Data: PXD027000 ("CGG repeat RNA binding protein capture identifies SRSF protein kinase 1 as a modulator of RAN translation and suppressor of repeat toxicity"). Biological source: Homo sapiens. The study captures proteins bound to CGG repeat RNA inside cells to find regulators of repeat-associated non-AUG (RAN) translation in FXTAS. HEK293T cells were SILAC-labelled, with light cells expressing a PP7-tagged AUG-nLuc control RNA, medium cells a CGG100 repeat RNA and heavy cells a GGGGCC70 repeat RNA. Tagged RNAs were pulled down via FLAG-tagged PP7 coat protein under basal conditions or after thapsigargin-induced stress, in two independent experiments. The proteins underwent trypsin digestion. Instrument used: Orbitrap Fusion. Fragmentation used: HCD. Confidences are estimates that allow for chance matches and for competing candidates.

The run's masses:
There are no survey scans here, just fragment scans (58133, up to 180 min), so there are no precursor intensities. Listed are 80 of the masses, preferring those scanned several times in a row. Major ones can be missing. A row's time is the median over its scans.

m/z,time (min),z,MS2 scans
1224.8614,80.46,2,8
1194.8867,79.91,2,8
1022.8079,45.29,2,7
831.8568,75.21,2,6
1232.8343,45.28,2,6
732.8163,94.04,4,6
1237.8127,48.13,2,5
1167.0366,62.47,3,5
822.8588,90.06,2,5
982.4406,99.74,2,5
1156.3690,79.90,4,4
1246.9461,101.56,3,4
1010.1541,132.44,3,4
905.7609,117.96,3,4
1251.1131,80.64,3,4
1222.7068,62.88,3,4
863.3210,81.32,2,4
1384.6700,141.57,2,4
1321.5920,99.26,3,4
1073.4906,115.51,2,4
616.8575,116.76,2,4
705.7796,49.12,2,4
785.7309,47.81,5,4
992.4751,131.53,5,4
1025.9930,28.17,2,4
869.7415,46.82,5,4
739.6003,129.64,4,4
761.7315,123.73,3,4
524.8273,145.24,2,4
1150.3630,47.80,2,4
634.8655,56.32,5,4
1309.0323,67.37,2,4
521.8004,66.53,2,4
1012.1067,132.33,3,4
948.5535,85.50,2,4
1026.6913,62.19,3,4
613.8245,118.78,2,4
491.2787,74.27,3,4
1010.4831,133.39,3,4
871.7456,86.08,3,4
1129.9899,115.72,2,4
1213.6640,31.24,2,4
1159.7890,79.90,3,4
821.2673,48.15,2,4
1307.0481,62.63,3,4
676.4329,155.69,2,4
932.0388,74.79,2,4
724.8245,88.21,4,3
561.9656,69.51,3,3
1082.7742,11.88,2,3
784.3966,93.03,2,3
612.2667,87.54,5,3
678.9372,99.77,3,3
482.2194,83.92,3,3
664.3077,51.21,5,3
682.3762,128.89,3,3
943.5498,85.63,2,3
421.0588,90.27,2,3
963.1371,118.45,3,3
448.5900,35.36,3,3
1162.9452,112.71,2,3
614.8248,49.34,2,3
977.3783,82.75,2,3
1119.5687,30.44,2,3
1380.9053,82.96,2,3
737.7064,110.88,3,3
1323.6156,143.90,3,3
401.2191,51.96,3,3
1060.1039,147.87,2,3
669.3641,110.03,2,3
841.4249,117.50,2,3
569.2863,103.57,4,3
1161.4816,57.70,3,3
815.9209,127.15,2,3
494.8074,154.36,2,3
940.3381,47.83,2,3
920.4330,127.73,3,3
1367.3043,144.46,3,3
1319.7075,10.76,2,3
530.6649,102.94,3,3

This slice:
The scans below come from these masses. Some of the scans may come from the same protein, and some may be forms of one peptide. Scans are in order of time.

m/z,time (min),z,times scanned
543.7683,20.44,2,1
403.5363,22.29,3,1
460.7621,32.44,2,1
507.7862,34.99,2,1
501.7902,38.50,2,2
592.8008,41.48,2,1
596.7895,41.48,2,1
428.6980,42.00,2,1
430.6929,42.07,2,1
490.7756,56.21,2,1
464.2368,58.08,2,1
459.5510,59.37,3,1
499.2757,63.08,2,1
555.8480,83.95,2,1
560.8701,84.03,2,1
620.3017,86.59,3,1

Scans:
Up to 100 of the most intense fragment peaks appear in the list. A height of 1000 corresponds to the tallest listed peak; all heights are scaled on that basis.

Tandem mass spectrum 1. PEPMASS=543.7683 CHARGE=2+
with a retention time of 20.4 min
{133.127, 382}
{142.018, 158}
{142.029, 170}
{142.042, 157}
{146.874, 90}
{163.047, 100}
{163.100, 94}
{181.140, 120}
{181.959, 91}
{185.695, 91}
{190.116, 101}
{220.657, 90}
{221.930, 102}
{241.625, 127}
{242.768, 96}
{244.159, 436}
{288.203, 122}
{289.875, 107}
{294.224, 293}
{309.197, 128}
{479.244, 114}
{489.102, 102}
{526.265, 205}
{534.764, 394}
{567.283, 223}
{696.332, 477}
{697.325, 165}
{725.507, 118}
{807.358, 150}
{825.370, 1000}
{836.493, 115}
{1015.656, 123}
Annotation: y6 (825.370), y5 (696.332), b2-H2O (244.159), precursor-H2O++ (534.764), y4 (567.283), y6-H2O (807.358), y2 (309.197), y1 (181.140), y7++ (479.244)
Assignment: EK(+4.03)EEEEQR(+6.02), confident, 99%
Protein: Eukaryotic translation initiation factor 3 subunit A (EIF3A, Q14152)

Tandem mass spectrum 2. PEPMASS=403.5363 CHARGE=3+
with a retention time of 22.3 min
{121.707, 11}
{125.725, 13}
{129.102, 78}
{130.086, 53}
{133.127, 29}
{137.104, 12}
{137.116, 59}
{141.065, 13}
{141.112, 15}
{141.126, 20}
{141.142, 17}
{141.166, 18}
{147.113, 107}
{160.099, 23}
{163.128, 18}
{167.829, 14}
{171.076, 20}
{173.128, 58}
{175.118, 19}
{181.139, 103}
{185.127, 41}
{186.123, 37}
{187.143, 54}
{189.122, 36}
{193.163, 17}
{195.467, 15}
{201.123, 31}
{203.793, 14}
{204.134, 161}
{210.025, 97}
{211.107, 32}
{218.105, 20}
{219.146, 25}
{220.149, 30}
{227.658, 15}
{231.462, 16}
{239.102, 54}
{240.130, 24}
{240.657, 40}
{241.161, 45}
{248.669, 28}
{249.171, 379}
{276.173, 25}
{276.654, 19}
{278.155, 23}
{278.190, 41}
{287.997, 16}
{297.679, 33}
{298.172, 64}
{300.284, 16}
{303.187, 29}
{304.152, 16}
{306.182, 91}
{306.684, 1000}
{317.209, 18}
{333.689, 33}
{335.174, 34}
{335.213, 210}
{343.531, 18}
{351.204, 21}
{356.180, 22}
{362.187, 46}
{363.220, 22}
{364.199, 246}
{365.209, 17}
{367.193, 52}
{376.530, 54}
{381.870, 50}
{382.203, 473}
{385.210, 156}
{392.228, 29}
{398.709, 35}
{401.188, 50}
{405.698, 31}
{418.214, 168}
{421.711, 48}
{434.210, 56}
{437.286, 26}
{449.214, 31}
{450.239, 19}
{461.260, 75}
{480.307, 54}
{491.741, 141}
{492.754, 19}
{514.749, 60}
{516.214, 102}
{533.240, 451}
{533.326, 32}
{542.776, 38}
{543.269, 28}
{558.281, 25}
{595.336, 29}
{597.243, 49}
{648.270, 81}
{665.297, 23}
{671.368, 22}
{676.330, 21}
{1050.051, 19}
Annotation: y5++ (306.684), precursor-CH4SO+++ (382.203), b5-CH4SO (533.240), y4++ (249.171), y6++ (364.199), y3 (335.213), b4-CH4SO (418.214), y1 (181.139), b6-CH4SO (648.270), y5-NH3++ (298.172), y4-NH3 (480.307), b5 (597.243), y7++ (421.711), y2 (278.190), y4-NH3++ (240.657), y5-H2O++ (297.679), b2 (220.149), y5-NH3 (595.336), b3-CH4SO (303.187), y1-H2O (163.128)
Assignment: R(+6.02)GM(+15.99)DDDR(+6.02)GPR(+6.02), confident, 99%
Protein: Eukaryotic translation initiation factor 3 subunit A (EIF3A, Q14152)

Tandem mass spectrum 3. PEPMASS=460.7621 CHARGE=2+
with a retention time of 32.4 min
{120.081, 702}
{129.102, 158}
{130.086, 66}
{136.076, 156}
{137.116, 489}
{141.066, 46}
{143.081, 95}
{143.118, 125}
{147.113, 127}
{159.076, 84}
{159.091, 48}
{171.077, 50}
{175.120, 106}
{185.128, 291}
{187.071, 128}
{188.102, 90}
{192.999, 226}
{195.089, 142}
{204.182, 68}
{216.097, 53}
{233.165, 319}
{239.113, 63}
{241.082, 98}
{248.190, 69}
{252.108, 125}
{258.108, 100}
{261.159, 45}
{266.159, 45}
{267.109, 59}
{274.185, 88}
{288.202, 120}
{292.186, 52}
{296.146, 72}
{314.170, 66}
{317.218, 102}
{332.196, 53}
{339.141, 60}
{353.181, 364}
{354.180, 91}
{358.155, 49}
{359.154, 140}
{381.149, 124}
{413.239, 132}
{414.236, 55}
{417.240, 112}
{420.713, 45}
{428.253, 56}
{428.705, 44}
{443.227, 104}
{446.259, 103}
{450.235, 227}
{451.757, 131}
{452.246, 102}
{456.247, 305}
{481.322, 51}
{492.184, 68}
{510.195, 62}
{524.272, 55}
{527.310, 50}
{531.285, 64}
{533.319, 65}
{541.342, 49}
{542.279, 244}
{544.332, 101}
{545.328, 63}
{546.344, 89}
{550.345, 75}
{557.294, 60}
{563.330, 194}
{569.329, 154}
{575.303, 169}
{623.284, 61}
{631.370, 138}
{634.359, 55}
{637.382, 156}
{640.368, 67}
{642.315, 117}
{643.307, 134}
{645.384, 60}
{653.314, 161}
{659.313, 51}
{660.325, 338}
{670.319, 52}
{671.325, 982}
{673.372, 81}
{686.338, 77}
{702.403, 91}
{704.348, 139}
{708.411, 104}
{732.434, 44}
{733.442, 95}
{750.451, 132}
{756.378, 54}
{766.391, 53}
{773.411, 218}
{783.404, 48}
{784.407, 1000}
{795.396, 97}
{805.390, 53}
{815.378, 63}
Annotation: y6 (784.407), y5 (671.325), y1 (185.128), y4 (542.279), y5-H2O (653.314), y3 (413.239), precursor-H2O++ (451.757), precursor-NH3++ (452.246), y2 (314.170), y4-H2O (524.272), y6-H2O (766.391)
Assignment: K(+8.01)LEEVER(+10.01), confident, 99%
Protein: Eukaryotic translation initiation factor 3 subunit A (EIF3A, Q14152) (or a close relative)

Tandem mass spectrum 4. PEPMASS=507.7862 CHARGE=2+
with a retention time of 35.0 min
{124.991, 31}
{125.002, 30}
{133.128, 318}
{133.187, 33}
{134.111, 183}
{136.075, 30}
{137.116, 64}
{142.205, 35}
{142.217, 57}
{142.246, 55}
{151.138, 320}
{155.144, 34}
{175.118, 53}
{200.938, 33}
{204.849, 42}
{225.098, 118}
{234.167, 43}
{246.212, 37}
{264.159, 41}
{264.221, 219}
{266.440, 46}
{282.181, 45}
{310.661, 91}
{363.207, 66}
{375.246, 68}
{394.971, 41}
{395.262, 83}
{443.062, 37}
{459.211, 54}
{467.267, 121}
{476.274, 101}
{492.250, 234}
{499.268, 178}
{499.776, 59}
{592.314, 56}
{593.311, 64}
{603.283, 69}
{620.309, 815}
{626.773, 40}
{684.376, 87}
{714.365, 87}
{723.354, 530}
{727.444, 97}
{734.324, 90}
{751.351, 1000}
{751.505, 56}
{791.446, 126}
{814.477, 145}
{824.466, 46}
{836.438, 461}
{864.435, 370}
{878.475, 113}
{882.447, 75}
Annotation: b6 (751.351), b5 (620.309), a6 (723.354), a7 (836.438), b7 (864.435), y1 (151.138), y1-H2O (133.128), b4 (492.250), y2 (264.221), y1-NH3 (134.111), precursor-NH3++ (499.268), b5++ (310.661), b6-NH3 (734.324), y3 (395.262), b5-NH3 (603.283), b3 (363.207), a5 (592.314), b2 (234.167), y2-H2O (246.212)
Assignment: R(+6.02)AEEQMLK(+4.03), confident, 99%
Protein: Eukaryotic translation initiation factor 3 subunit A (EIF3A, Q14152)

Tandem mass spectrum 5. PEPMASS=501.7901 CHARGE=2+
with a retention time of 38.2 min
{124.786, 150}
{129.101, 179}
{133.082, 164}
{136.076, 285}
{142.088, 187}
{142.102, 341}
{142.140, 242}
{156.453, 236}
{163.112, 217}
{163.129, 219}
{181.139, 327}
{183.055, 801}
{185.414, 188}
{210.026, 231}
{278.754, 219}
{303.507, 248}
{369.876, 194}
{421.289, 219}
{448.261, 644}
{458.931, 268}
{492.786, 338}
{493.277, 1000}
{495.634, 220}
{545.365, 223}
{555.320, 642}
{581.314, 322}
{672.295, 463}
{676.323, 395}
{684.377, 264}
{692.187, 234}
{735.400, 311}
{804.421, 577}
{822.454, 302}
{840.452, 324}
Annotation: precursor-NH3++ (493.277), b4 (448.261), y5 (555.320), precursor-H2O++ (492.786), y1 (181.139), y8 (840.452), y1-H2O (163.129)
Assignment: R(+6.02)LGDSSLSR(+6.02), confident, 99%
Protein: Eukaryotic translation initiation factor 3 subunit A (EIF3A, Q14152)

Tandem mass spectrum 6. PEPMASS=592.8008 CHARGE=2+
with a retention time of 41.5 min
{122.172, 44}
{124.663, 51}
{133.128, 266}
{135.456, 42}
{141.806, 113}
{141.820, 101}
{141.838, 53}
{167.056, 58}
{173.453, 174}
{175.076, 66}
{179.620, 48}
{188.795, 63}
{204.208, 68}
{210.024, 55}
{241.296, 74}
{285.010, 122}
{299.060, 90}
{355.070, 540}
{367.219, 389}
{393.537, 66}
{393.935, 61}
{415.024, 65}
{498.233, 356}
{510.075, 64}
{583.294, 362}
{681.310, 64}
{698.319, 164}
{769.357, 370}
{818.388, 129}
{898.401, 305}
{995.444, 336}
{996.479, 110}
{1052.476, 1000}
Annotation: y9 (1052.476), y2 (367.219), y6 (769.357), y4 (583.294), y8++ (498.233), y7 (898.401), y5 (698.319), b8 (818.388)
Assignment: K(+4.03)GPEADSEWR(+6.02), confident, 99%
Protein: Eukaryotic translation initiation factor 3 subunit A (EIF3A, Q14152)

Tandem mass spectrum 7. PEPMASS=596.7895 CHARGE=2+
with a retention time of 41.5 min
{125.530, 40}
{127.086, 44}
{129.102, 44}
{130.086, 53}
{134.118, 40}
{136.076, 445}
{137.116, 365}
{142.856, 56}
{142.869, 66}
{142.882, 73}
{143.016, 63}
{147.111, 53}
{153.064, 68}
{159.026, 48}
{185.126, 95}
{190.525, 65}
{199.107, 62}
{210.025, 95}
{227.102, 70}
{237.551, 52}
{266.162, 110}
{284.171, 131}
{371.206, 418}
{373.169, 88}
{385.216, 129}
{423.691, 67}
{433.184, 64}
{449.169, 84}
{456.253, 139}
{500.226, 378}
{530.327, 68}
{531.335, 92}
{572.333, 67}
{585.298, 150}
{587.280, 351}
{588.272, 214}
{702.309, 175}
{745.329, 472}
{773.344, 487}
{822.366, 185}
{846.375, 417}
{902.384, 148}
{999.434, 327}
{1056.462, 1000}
Annotation: y9 (1056.462), y6 (773.344), y2 (371.206), y8++ (500.226), y4 (587.280), y8 (999.434), precursor-NH3++ (588.272), b8 (822.366), y5 (702.309), y7 (902.384), y1 (185.126), PE internal (227.102), PE-CO internal (199.107)
Assignment: K(+8.01)GPEADSEWR(+10.01), confident, 99%
Protein: Eukaryotic translation initiation factor 3 subunit A (EIF3A, Q14152)

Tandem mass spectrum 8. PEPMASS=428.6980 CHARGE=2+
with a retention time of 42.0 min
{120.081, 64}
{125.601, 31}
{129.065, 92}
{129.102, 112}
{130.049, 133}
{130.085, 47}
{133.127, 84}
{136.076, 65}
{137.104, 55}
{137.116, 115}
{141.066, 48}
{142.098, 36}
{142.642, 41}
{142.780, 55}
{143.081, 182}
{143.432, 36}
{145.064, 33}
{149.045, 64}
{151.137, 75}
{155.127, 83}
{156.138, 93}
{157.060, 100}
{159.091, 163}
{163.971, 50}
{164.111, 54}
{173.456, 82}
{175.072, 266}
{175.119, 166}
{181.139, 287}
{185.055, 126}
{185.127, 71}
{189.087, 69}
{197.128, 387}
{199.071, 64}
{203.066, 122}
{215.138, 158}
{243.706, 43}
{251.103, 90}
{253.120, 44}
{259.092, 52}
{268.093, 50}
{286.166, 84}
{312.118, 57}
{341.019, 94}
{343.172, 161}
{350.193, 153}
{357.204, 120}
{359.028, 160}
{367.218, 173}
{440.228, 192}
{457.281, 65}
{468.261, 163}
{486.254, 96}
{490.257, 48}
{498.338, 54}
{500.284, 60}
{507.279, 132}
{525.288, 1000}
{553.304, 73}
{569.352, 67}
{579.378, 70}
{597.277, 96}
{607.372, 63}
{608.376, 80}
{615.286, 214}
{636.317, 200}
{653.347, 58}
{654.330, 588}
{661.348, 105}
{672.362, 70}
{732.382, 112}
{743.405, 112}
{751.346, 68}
Annotation: y4 (525.288), y5 (654.330), y1 (181.139), a2 (175.072), y5-H2O (636.317), y2 (367.218), W immonium (159.091), y3 (468.261), y2-NH3 (350.193), y4-H2O (507.279), b2-H2O (185.055), b2 (203.066), y1-NH3 (164.111)
Assignment: DSEGTWR(+6.02), confident, 99%
Protein: Eukaryotic translation initiation factor 3 subunit A (EIF3A, Q14152)

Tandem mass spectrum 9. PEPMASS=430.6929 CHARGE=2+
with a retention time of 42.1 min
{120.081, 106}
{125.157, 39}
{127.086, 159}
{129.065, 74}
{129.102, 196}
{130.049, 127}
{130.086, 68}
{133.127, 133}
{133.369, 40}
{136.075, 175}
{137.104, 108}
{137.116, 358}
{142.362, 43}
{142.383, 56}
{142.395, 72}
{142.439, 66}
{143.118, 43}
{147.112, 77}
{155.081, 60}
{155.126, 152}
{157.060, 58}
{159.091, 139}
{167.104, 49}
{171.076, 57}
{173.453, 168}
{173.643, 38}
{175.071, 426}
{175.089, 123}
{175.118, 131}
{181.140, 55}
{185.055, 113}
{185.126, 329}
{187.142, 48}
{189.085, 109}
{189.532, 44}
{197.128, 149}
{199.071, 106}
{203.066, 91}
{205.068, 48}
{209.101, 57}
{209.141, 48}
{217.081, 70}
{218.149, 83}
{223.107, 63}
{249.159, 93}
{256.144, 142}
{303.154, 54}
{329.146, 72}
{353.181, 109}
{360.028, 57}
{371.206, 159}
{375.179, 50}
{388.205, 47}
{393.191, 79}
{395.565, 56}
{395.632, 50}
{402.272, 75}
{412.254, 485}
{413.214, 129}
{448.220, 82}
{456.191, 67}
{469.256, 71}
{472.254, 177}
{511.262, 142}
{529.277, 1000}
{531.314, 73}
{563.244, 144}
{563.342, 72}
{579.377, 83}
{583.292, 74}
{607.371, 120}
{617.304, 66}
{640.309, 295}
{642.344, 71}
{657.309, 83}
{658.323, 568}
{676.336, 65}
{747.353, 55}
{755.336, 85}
Relative to scan 8, the neutral mass is about 3.99 Da heavier. The peaks in common include that scan's b2. Shifted by that mass: scan 8's y1 to 185.126, y2 to 371.206, y3 to 472.254, y4 to 529.277, y5 to 658.323.
Annotation: y4 (529.277), y5 (658.323), a2 (175.071), y1 (185.126), y5-H2O (640.309), y3 (472.254), y2 (371.206), y4-H2O (511.262), W immonium (159.091), b2-H2O (185.055), b2 (203.066)
Assignment: DSEGTWR(+10.01), confident, 99%
Protein: Eukaryotic translation initiation factor 3 subunit A (EIF3A, Q14152)

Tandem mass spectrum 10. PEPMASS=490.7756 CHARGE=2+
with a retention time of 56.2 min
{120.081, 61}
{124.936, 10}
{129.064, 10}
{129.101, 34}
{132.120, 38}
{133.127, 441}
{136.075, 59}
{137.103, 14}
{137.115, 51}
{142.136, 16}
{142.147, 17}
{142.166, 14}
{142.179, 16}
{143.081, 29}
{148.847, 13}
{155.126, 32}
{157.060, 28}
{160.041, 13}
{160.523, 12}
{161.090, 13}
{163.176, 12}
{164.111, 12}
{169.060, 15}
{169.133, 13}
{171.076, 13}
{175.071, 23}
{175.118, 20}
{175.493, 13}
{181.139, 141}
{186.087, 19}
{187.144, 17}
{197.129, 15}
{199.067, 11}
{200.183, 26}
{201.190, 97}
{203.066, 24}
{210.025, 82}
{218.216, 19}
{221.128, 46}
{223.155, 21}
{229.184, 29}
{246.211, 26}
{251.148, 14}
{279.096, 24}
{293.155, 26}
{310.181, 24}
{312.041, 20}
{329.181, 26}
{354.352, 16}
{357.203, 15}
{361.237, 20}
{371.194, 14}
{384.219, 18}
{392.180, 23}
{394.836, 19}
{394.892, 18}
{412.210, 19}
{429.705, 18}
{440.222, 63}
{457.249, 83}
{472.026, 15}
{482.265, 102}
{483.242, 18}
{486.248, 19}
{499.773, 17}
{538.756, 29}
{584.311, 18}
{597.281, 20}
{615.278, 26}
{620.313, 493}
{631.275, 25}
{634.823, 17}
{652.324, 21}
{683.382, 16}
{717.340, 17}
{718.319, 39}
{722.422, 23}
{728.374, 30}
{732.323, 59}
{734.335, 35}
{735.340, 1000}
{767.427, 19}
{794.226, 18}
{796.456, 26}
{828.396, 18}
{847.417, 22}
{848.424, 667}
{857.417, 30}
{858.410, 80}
Annotation: y5 (735.340), y6 (848.424), y4 (620.313), y1 (181.139), precursor-NH3++ (482.265), y3 (457.249), y3-NH3 (440.222), F immonium (120.081), Y immonium (136.075), y5-NH3 (718.319), b2-NH3 (229.184), y2-NH3 (293.155), b2 (246.211), DY internal (279.096), y2 (310.181), IDY internal (392.180), b3 (361.237), a2 (218.216), y1-NH3 (164.111)
Assignment: K(+4.03)IDYFER(+6.02), confident, 99%
Protein: Eukaryotic translation initiation factor 3 subunit A (EIF3A, Q14152)

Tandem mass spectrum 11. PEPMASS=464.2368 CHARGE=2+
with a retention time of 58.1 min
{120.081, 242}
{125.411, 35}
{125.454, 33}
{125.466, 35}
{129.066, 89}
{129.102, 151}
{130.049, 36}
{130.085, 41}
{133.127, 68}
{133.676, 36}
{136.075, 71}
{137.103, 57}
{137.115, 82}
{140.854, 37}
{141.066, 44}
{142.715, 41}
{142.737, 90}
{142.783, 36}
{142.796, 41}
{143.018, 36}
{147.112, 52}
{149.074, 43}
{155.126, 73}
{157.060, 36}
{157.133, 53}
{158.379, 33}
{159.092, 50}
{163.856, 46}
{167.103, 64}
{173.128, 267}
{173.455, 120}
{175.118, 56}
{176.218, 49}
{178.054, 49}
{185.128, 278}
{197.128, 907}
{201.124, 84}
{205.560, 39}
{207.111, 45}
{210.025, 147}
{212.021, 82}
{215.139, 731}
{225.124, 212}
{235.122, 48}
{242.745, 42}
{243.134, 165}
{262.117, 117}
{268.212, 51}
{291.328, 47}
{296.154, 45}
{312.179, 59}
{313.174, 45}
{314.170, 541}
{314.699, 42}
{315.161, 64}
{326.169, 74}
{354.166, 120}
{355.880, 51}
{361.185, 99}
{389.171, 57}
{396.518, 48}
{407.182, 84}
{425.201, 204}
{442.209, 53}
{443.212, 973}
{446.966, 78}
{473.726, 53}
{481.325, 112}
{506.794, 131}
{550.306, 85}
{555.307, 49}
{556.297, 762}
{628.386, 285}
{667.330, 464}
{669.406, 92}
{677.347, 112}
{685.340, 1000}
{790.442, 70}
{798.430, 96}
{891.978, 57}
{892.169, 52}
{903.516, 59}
Annotation: y5 (685.340), y3 (443.212), y4 (556.297), a2 (215.139), y2 (314.170), y5-H2O (667.330), y1 (185.128), b2-H2O (225.124), y3-H2O (425.201), b2 (243.134), b3-H2O (354.166), y6 (798.430)
Assignment: ELEIEER(+10.01), confident, 99%
Protein: Eukaryotic translation initiation factor 3 subunit A (EIF3A, Q14152)

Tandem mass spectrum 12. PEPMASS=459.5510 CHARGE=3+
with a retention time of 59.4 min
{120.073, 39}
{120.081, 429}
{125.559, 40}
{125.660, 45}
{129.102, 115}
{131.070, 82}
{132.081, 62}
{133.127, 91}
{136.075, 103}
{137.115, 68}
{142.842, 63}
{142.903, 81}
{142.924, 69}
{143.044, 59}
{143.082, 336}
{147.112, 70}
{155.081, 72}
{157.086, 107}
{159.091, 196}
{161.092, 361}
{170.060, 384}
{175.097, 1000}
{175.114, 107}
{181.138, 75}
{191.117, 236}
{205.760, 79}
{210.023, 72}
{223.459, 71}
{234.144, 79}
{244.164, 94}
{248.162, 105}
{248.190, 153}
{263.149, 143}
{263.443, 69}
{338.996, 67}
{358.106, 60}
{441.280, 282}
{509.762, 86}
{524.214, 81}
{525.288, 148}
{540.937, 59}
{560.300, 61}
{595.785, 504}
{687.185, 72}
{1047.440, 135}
Annotation: y10++ (595.785), W immonium (159.091), y4 (525.288), y4++ (263.149), y8++ (509.762), y1 (181.138)
Assignment: WGDR(+6.02)DSEGTWR(+6.02), possible, 60%
Protein: Eukaryotic translation initiation factor 3 subunit A (EIF3A, Q14152), if the peptide is right

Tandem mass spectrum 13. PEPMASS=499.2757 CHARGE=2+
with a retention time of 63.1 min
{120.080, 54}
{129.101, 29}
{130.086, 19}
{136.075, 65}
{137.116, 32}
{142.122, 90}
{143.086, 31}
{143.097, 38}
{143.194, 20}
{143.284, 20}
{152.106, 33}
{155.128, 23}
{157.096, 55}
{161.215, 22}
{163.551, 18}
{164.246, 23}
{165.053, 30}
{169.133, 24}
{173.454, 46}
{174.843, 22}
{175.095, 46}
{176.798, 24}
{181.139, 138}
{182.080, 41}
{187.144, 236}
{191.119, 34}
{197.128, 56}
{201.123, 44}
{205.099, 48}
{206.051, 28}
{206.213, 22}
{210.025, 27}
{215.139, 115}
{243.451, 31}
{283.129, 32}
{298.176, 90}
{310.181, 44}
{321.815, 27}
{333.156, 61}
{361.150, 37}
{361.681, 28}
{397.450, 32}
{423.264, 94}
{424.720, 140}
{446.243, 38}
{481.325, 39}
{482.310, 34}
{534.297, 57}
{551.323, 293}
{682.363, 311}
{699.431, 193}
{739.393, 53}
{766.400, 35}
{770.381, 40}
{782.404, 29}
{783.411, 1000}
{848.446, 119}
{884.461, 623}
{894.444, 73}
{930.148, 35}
Annotation: y6 (783.411), y7 (884.461), y5 (682.363), y4 (551.323), a2 (187.144), y1 (181.139), b2 (215.139), y3 (423.264), b3-H2O (298.176), y4-NH3 (534.297), b2-H2O (197.128), y2 (310.181)
Assignment: ITTMQLER(+6.02), confident, 99%
Protein: Eukaryotic translation initiation factor 3 subunit A (EIF3A, Q14152)

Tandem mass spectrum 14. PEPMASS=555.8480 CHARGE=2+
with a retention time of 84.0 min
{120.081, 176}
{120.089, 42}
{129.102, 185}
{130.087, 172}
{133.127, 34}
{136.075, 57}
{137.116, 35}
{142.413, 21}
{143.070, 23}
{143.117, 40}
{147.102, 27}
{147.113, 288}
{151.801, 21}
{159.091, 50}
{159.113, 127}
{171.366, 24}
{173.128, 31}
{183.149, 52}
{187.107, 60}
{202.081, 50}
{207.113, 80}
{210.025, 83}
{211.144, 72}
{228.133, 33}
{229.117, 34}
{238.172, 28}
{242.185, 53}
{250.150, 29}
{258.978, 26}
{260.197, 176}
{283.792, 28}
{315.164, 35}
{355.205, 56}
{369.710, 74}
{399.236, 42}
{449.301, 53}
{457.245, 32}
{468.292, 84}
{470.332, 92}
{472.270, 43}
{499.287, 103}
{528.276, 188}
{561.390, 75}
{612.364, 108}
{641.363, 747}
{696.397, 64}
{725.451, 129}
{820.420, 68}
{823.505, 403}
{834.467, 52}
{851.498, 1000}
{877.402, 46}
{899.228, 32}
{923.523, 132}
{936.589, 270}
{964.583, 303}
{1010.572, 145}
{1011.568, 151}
Annotation: b7 (851.498), b5 (641.363), a7 (823.505), b8 (964.583), y1 (147.113), a8 (936.589), b4 (528.276), y1-H2O (129.102), y2 (260.197), y1-NH3 (130.087), y4 (470.332), b6++ (369.710), IP internal (211.144), y2-H2O (242.185), b7-NH3 (834.467), IP-CO internal (183.149), b3 (399.236)
Assignment: RLEEIPLIK, confident, 99%
Protein: Eukaryotic translation initiation factor 3 subunit A (EIF3A, Q14152)

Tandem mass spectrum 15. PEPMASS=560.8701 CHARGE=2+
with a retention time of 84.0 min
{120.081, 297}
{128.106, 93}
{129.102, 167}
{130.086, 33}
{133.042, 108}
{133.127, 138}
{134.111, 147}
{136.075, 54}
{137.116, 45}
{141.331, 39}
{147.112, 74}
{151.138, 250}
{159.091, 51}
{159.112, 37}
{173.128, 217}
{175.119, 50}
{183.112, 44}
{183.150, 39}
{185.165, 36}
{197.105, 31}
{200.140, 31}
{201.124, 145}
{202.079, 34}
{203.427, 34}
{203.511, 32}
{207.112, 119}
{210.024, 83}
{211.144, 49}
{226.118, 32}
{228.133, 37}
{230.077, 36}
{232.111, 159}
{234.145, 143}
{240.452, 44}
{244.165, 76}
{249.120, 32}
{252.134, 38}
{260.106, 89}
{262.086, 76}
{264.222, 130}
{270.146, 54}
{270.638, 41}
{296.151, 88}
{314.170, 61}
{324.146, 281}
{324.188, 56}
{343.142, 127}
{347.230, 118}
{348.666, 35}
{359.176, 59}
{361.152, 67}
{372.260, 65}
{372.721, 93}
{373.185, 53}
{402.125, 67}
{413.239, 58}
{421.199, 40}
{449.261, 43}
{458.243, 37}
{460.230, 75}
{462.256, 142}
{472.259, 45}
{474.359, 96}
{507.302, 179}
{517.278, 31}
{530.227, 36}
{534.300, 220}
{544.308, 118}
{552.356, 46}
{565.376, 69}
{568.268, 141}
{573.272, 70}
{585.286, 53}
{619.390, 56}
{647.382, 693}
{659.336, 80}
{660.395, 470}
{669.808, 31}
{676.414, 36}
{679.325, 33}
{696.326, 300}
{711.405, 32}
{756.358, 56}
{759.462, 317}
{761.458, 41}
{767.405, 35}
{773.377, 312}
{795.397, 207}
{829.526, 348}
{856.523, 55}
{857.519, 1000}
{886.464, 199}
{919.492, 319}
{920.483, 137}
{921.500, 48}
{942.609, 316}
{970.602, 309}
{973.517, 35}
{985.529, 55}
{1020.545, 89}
Annotation: b7 (857.519), b5 (647.382), a7 (829.526), a8 (942.609), b8 (970.602), y1 (151.138), b4 (534.300), y1-NH3 (134.111), y1-H2O (133.127), y2 (264.222), y4 (474.359), b6++ (372.721), a5 (619.390), precursor-NH3++ (552.356)
Assignment: R(+6.02)LEEIPLIK(+4.03), confident, 98%
Protein: Eukaryotic translation initiation factor 3 subunit A (EIF3A, Q14152)

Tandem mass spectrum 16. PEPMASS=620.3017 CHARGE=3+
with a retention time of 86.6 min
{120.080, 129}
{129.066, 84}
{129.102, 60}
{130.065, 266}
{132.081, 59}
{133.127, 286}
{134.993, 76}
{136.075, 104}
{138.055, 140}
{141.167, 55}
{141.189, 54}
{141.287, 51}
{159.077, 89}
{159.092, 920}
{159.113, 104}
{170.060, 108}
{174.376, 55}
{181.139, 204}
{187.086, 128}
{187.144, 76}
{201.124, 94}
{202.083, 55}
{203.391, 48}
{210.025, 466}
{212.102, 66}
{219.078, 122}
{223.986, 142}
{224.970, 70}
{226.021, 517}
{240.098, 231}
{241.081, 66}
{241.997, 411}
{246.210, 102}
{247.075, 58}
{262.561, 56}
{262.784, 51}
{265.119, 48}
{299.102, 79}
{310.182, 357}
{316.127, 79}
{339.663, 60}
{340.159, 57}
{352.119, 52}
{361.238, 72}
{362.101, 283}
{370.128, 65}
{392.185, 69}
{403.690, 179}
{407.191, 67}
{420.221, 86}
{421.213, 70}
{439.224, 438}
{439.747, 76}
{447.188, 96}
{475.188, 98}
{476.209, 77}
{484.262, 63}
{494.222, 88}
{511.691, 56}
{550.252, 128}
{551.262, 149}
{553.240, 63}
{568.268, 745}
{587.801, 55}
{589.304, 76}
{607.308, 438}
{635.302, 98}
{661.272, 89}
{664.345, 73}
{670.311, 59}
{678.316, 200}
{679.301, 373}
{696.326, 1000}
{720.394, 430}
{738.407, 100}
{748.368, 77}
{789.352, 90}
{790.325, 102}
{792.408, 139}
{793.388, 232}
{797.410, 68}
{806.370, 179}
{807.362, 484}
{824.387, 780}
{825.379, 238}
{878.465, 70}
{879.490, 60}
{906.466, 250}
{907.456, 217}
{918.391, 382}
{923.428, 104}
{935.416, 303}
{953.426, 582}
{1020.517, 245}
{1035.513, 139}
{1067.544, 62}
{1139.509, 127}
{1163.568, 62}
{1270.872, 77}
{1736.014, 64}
Annotation: y5 (696.326), W immonium (159.092), y6 (824.387), y4 (568.268), y7 (953.426), y6-NH3 (807.362), y3 (439.224), b5 (607.308), b6 (720.394), y5-NH3 (679.301), y2 (310.182), y7-H2O (935.416), DMD internal (362.101), b7 (906.466), y1 (181.139), y5-H2O (678.316), y6-H2O++ (403.690), y6-H2O (806.370), b8 (1035.513), y4-H2O (550.252), y8 (1139.509), DM-CO internal (219.078), b2 (246.210), DMDL internal (475.188), K(+4.03)DMD internal (494.222), WE internal (316.127), b3 (361.238), y3-H2O (421.213), b9 (1163.568), y5-H2O++ (339.663), DM internal (247.075)
Assignment: IK(+4.03)DMDLWEQQEEER(+6.02), confident, 99%
Protein: Eukaryotic translation initiation factor 3 subunit A (EIF3A, Q14152)

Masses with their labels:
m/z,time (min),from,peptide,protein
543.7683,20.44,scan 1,EK(+4.03)EEEEQR(+6.02),EIF3A
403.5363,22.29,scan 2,R(+6.02)GM(+15.99)DDDR(+6.02)GPR(+6.02),EIF3A
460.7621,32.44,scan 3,K(+8.01)LEEVER(+10.01),EIF3A (or a close relative)
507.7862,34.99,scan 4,R(+6.02)AEEQMLK(+4.03),EIF3A
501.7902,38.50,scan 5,R(+6.02)LGDSSLSR(+6.02),EIF3A
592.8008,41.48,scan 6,K(+4.03)GPEADSEWR(+6.02),EIF3A
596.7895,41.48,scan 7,K(+8.01)GPEADSEWR(+10.01),EIF3A
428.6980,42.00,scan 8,DSEGTWR(+6.02),EIF3A
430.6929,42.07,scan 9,DSEGTWR(+10.01),EIF3A
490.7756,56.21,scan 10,K(+4.03)IDYFER(+6.02),EIF3A
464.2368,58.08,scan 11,ELEIEER(+10.01),EIF3A
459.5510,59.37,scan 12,WGDR(+6.02)DSEGTWR(+6.02) (uncertain),"EIF3A, if the peptide is right"
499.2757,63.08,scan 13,ITTMQLER(+6.02),EIF3A
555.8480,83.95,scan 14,RLEEIPLIK,EIF3A
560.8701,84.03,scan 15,R(+6.02)LEEIPLIK(+4.03),EIF3A
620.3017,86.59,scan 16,IK(+4.03)DMDLWEQQEEER(+6.02),EIF3A

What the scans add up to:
- Scans 1, 2, 3, 4, 5, 6, 7, 8, 9, 10, 11, 13, 14, 15 and 16: 12 peptides of Eukaryotic translation initiation factor 3 subunit A (EIF3A, Q14152). These scans cover residues 694-700, 703-711, 719-740, 809-824, 850-856, 862-868, 877-885, 894-910 and 960-969 of its 1382 residues. 1 of the peptides could also come from a close relative. Scan 12 may belong here too.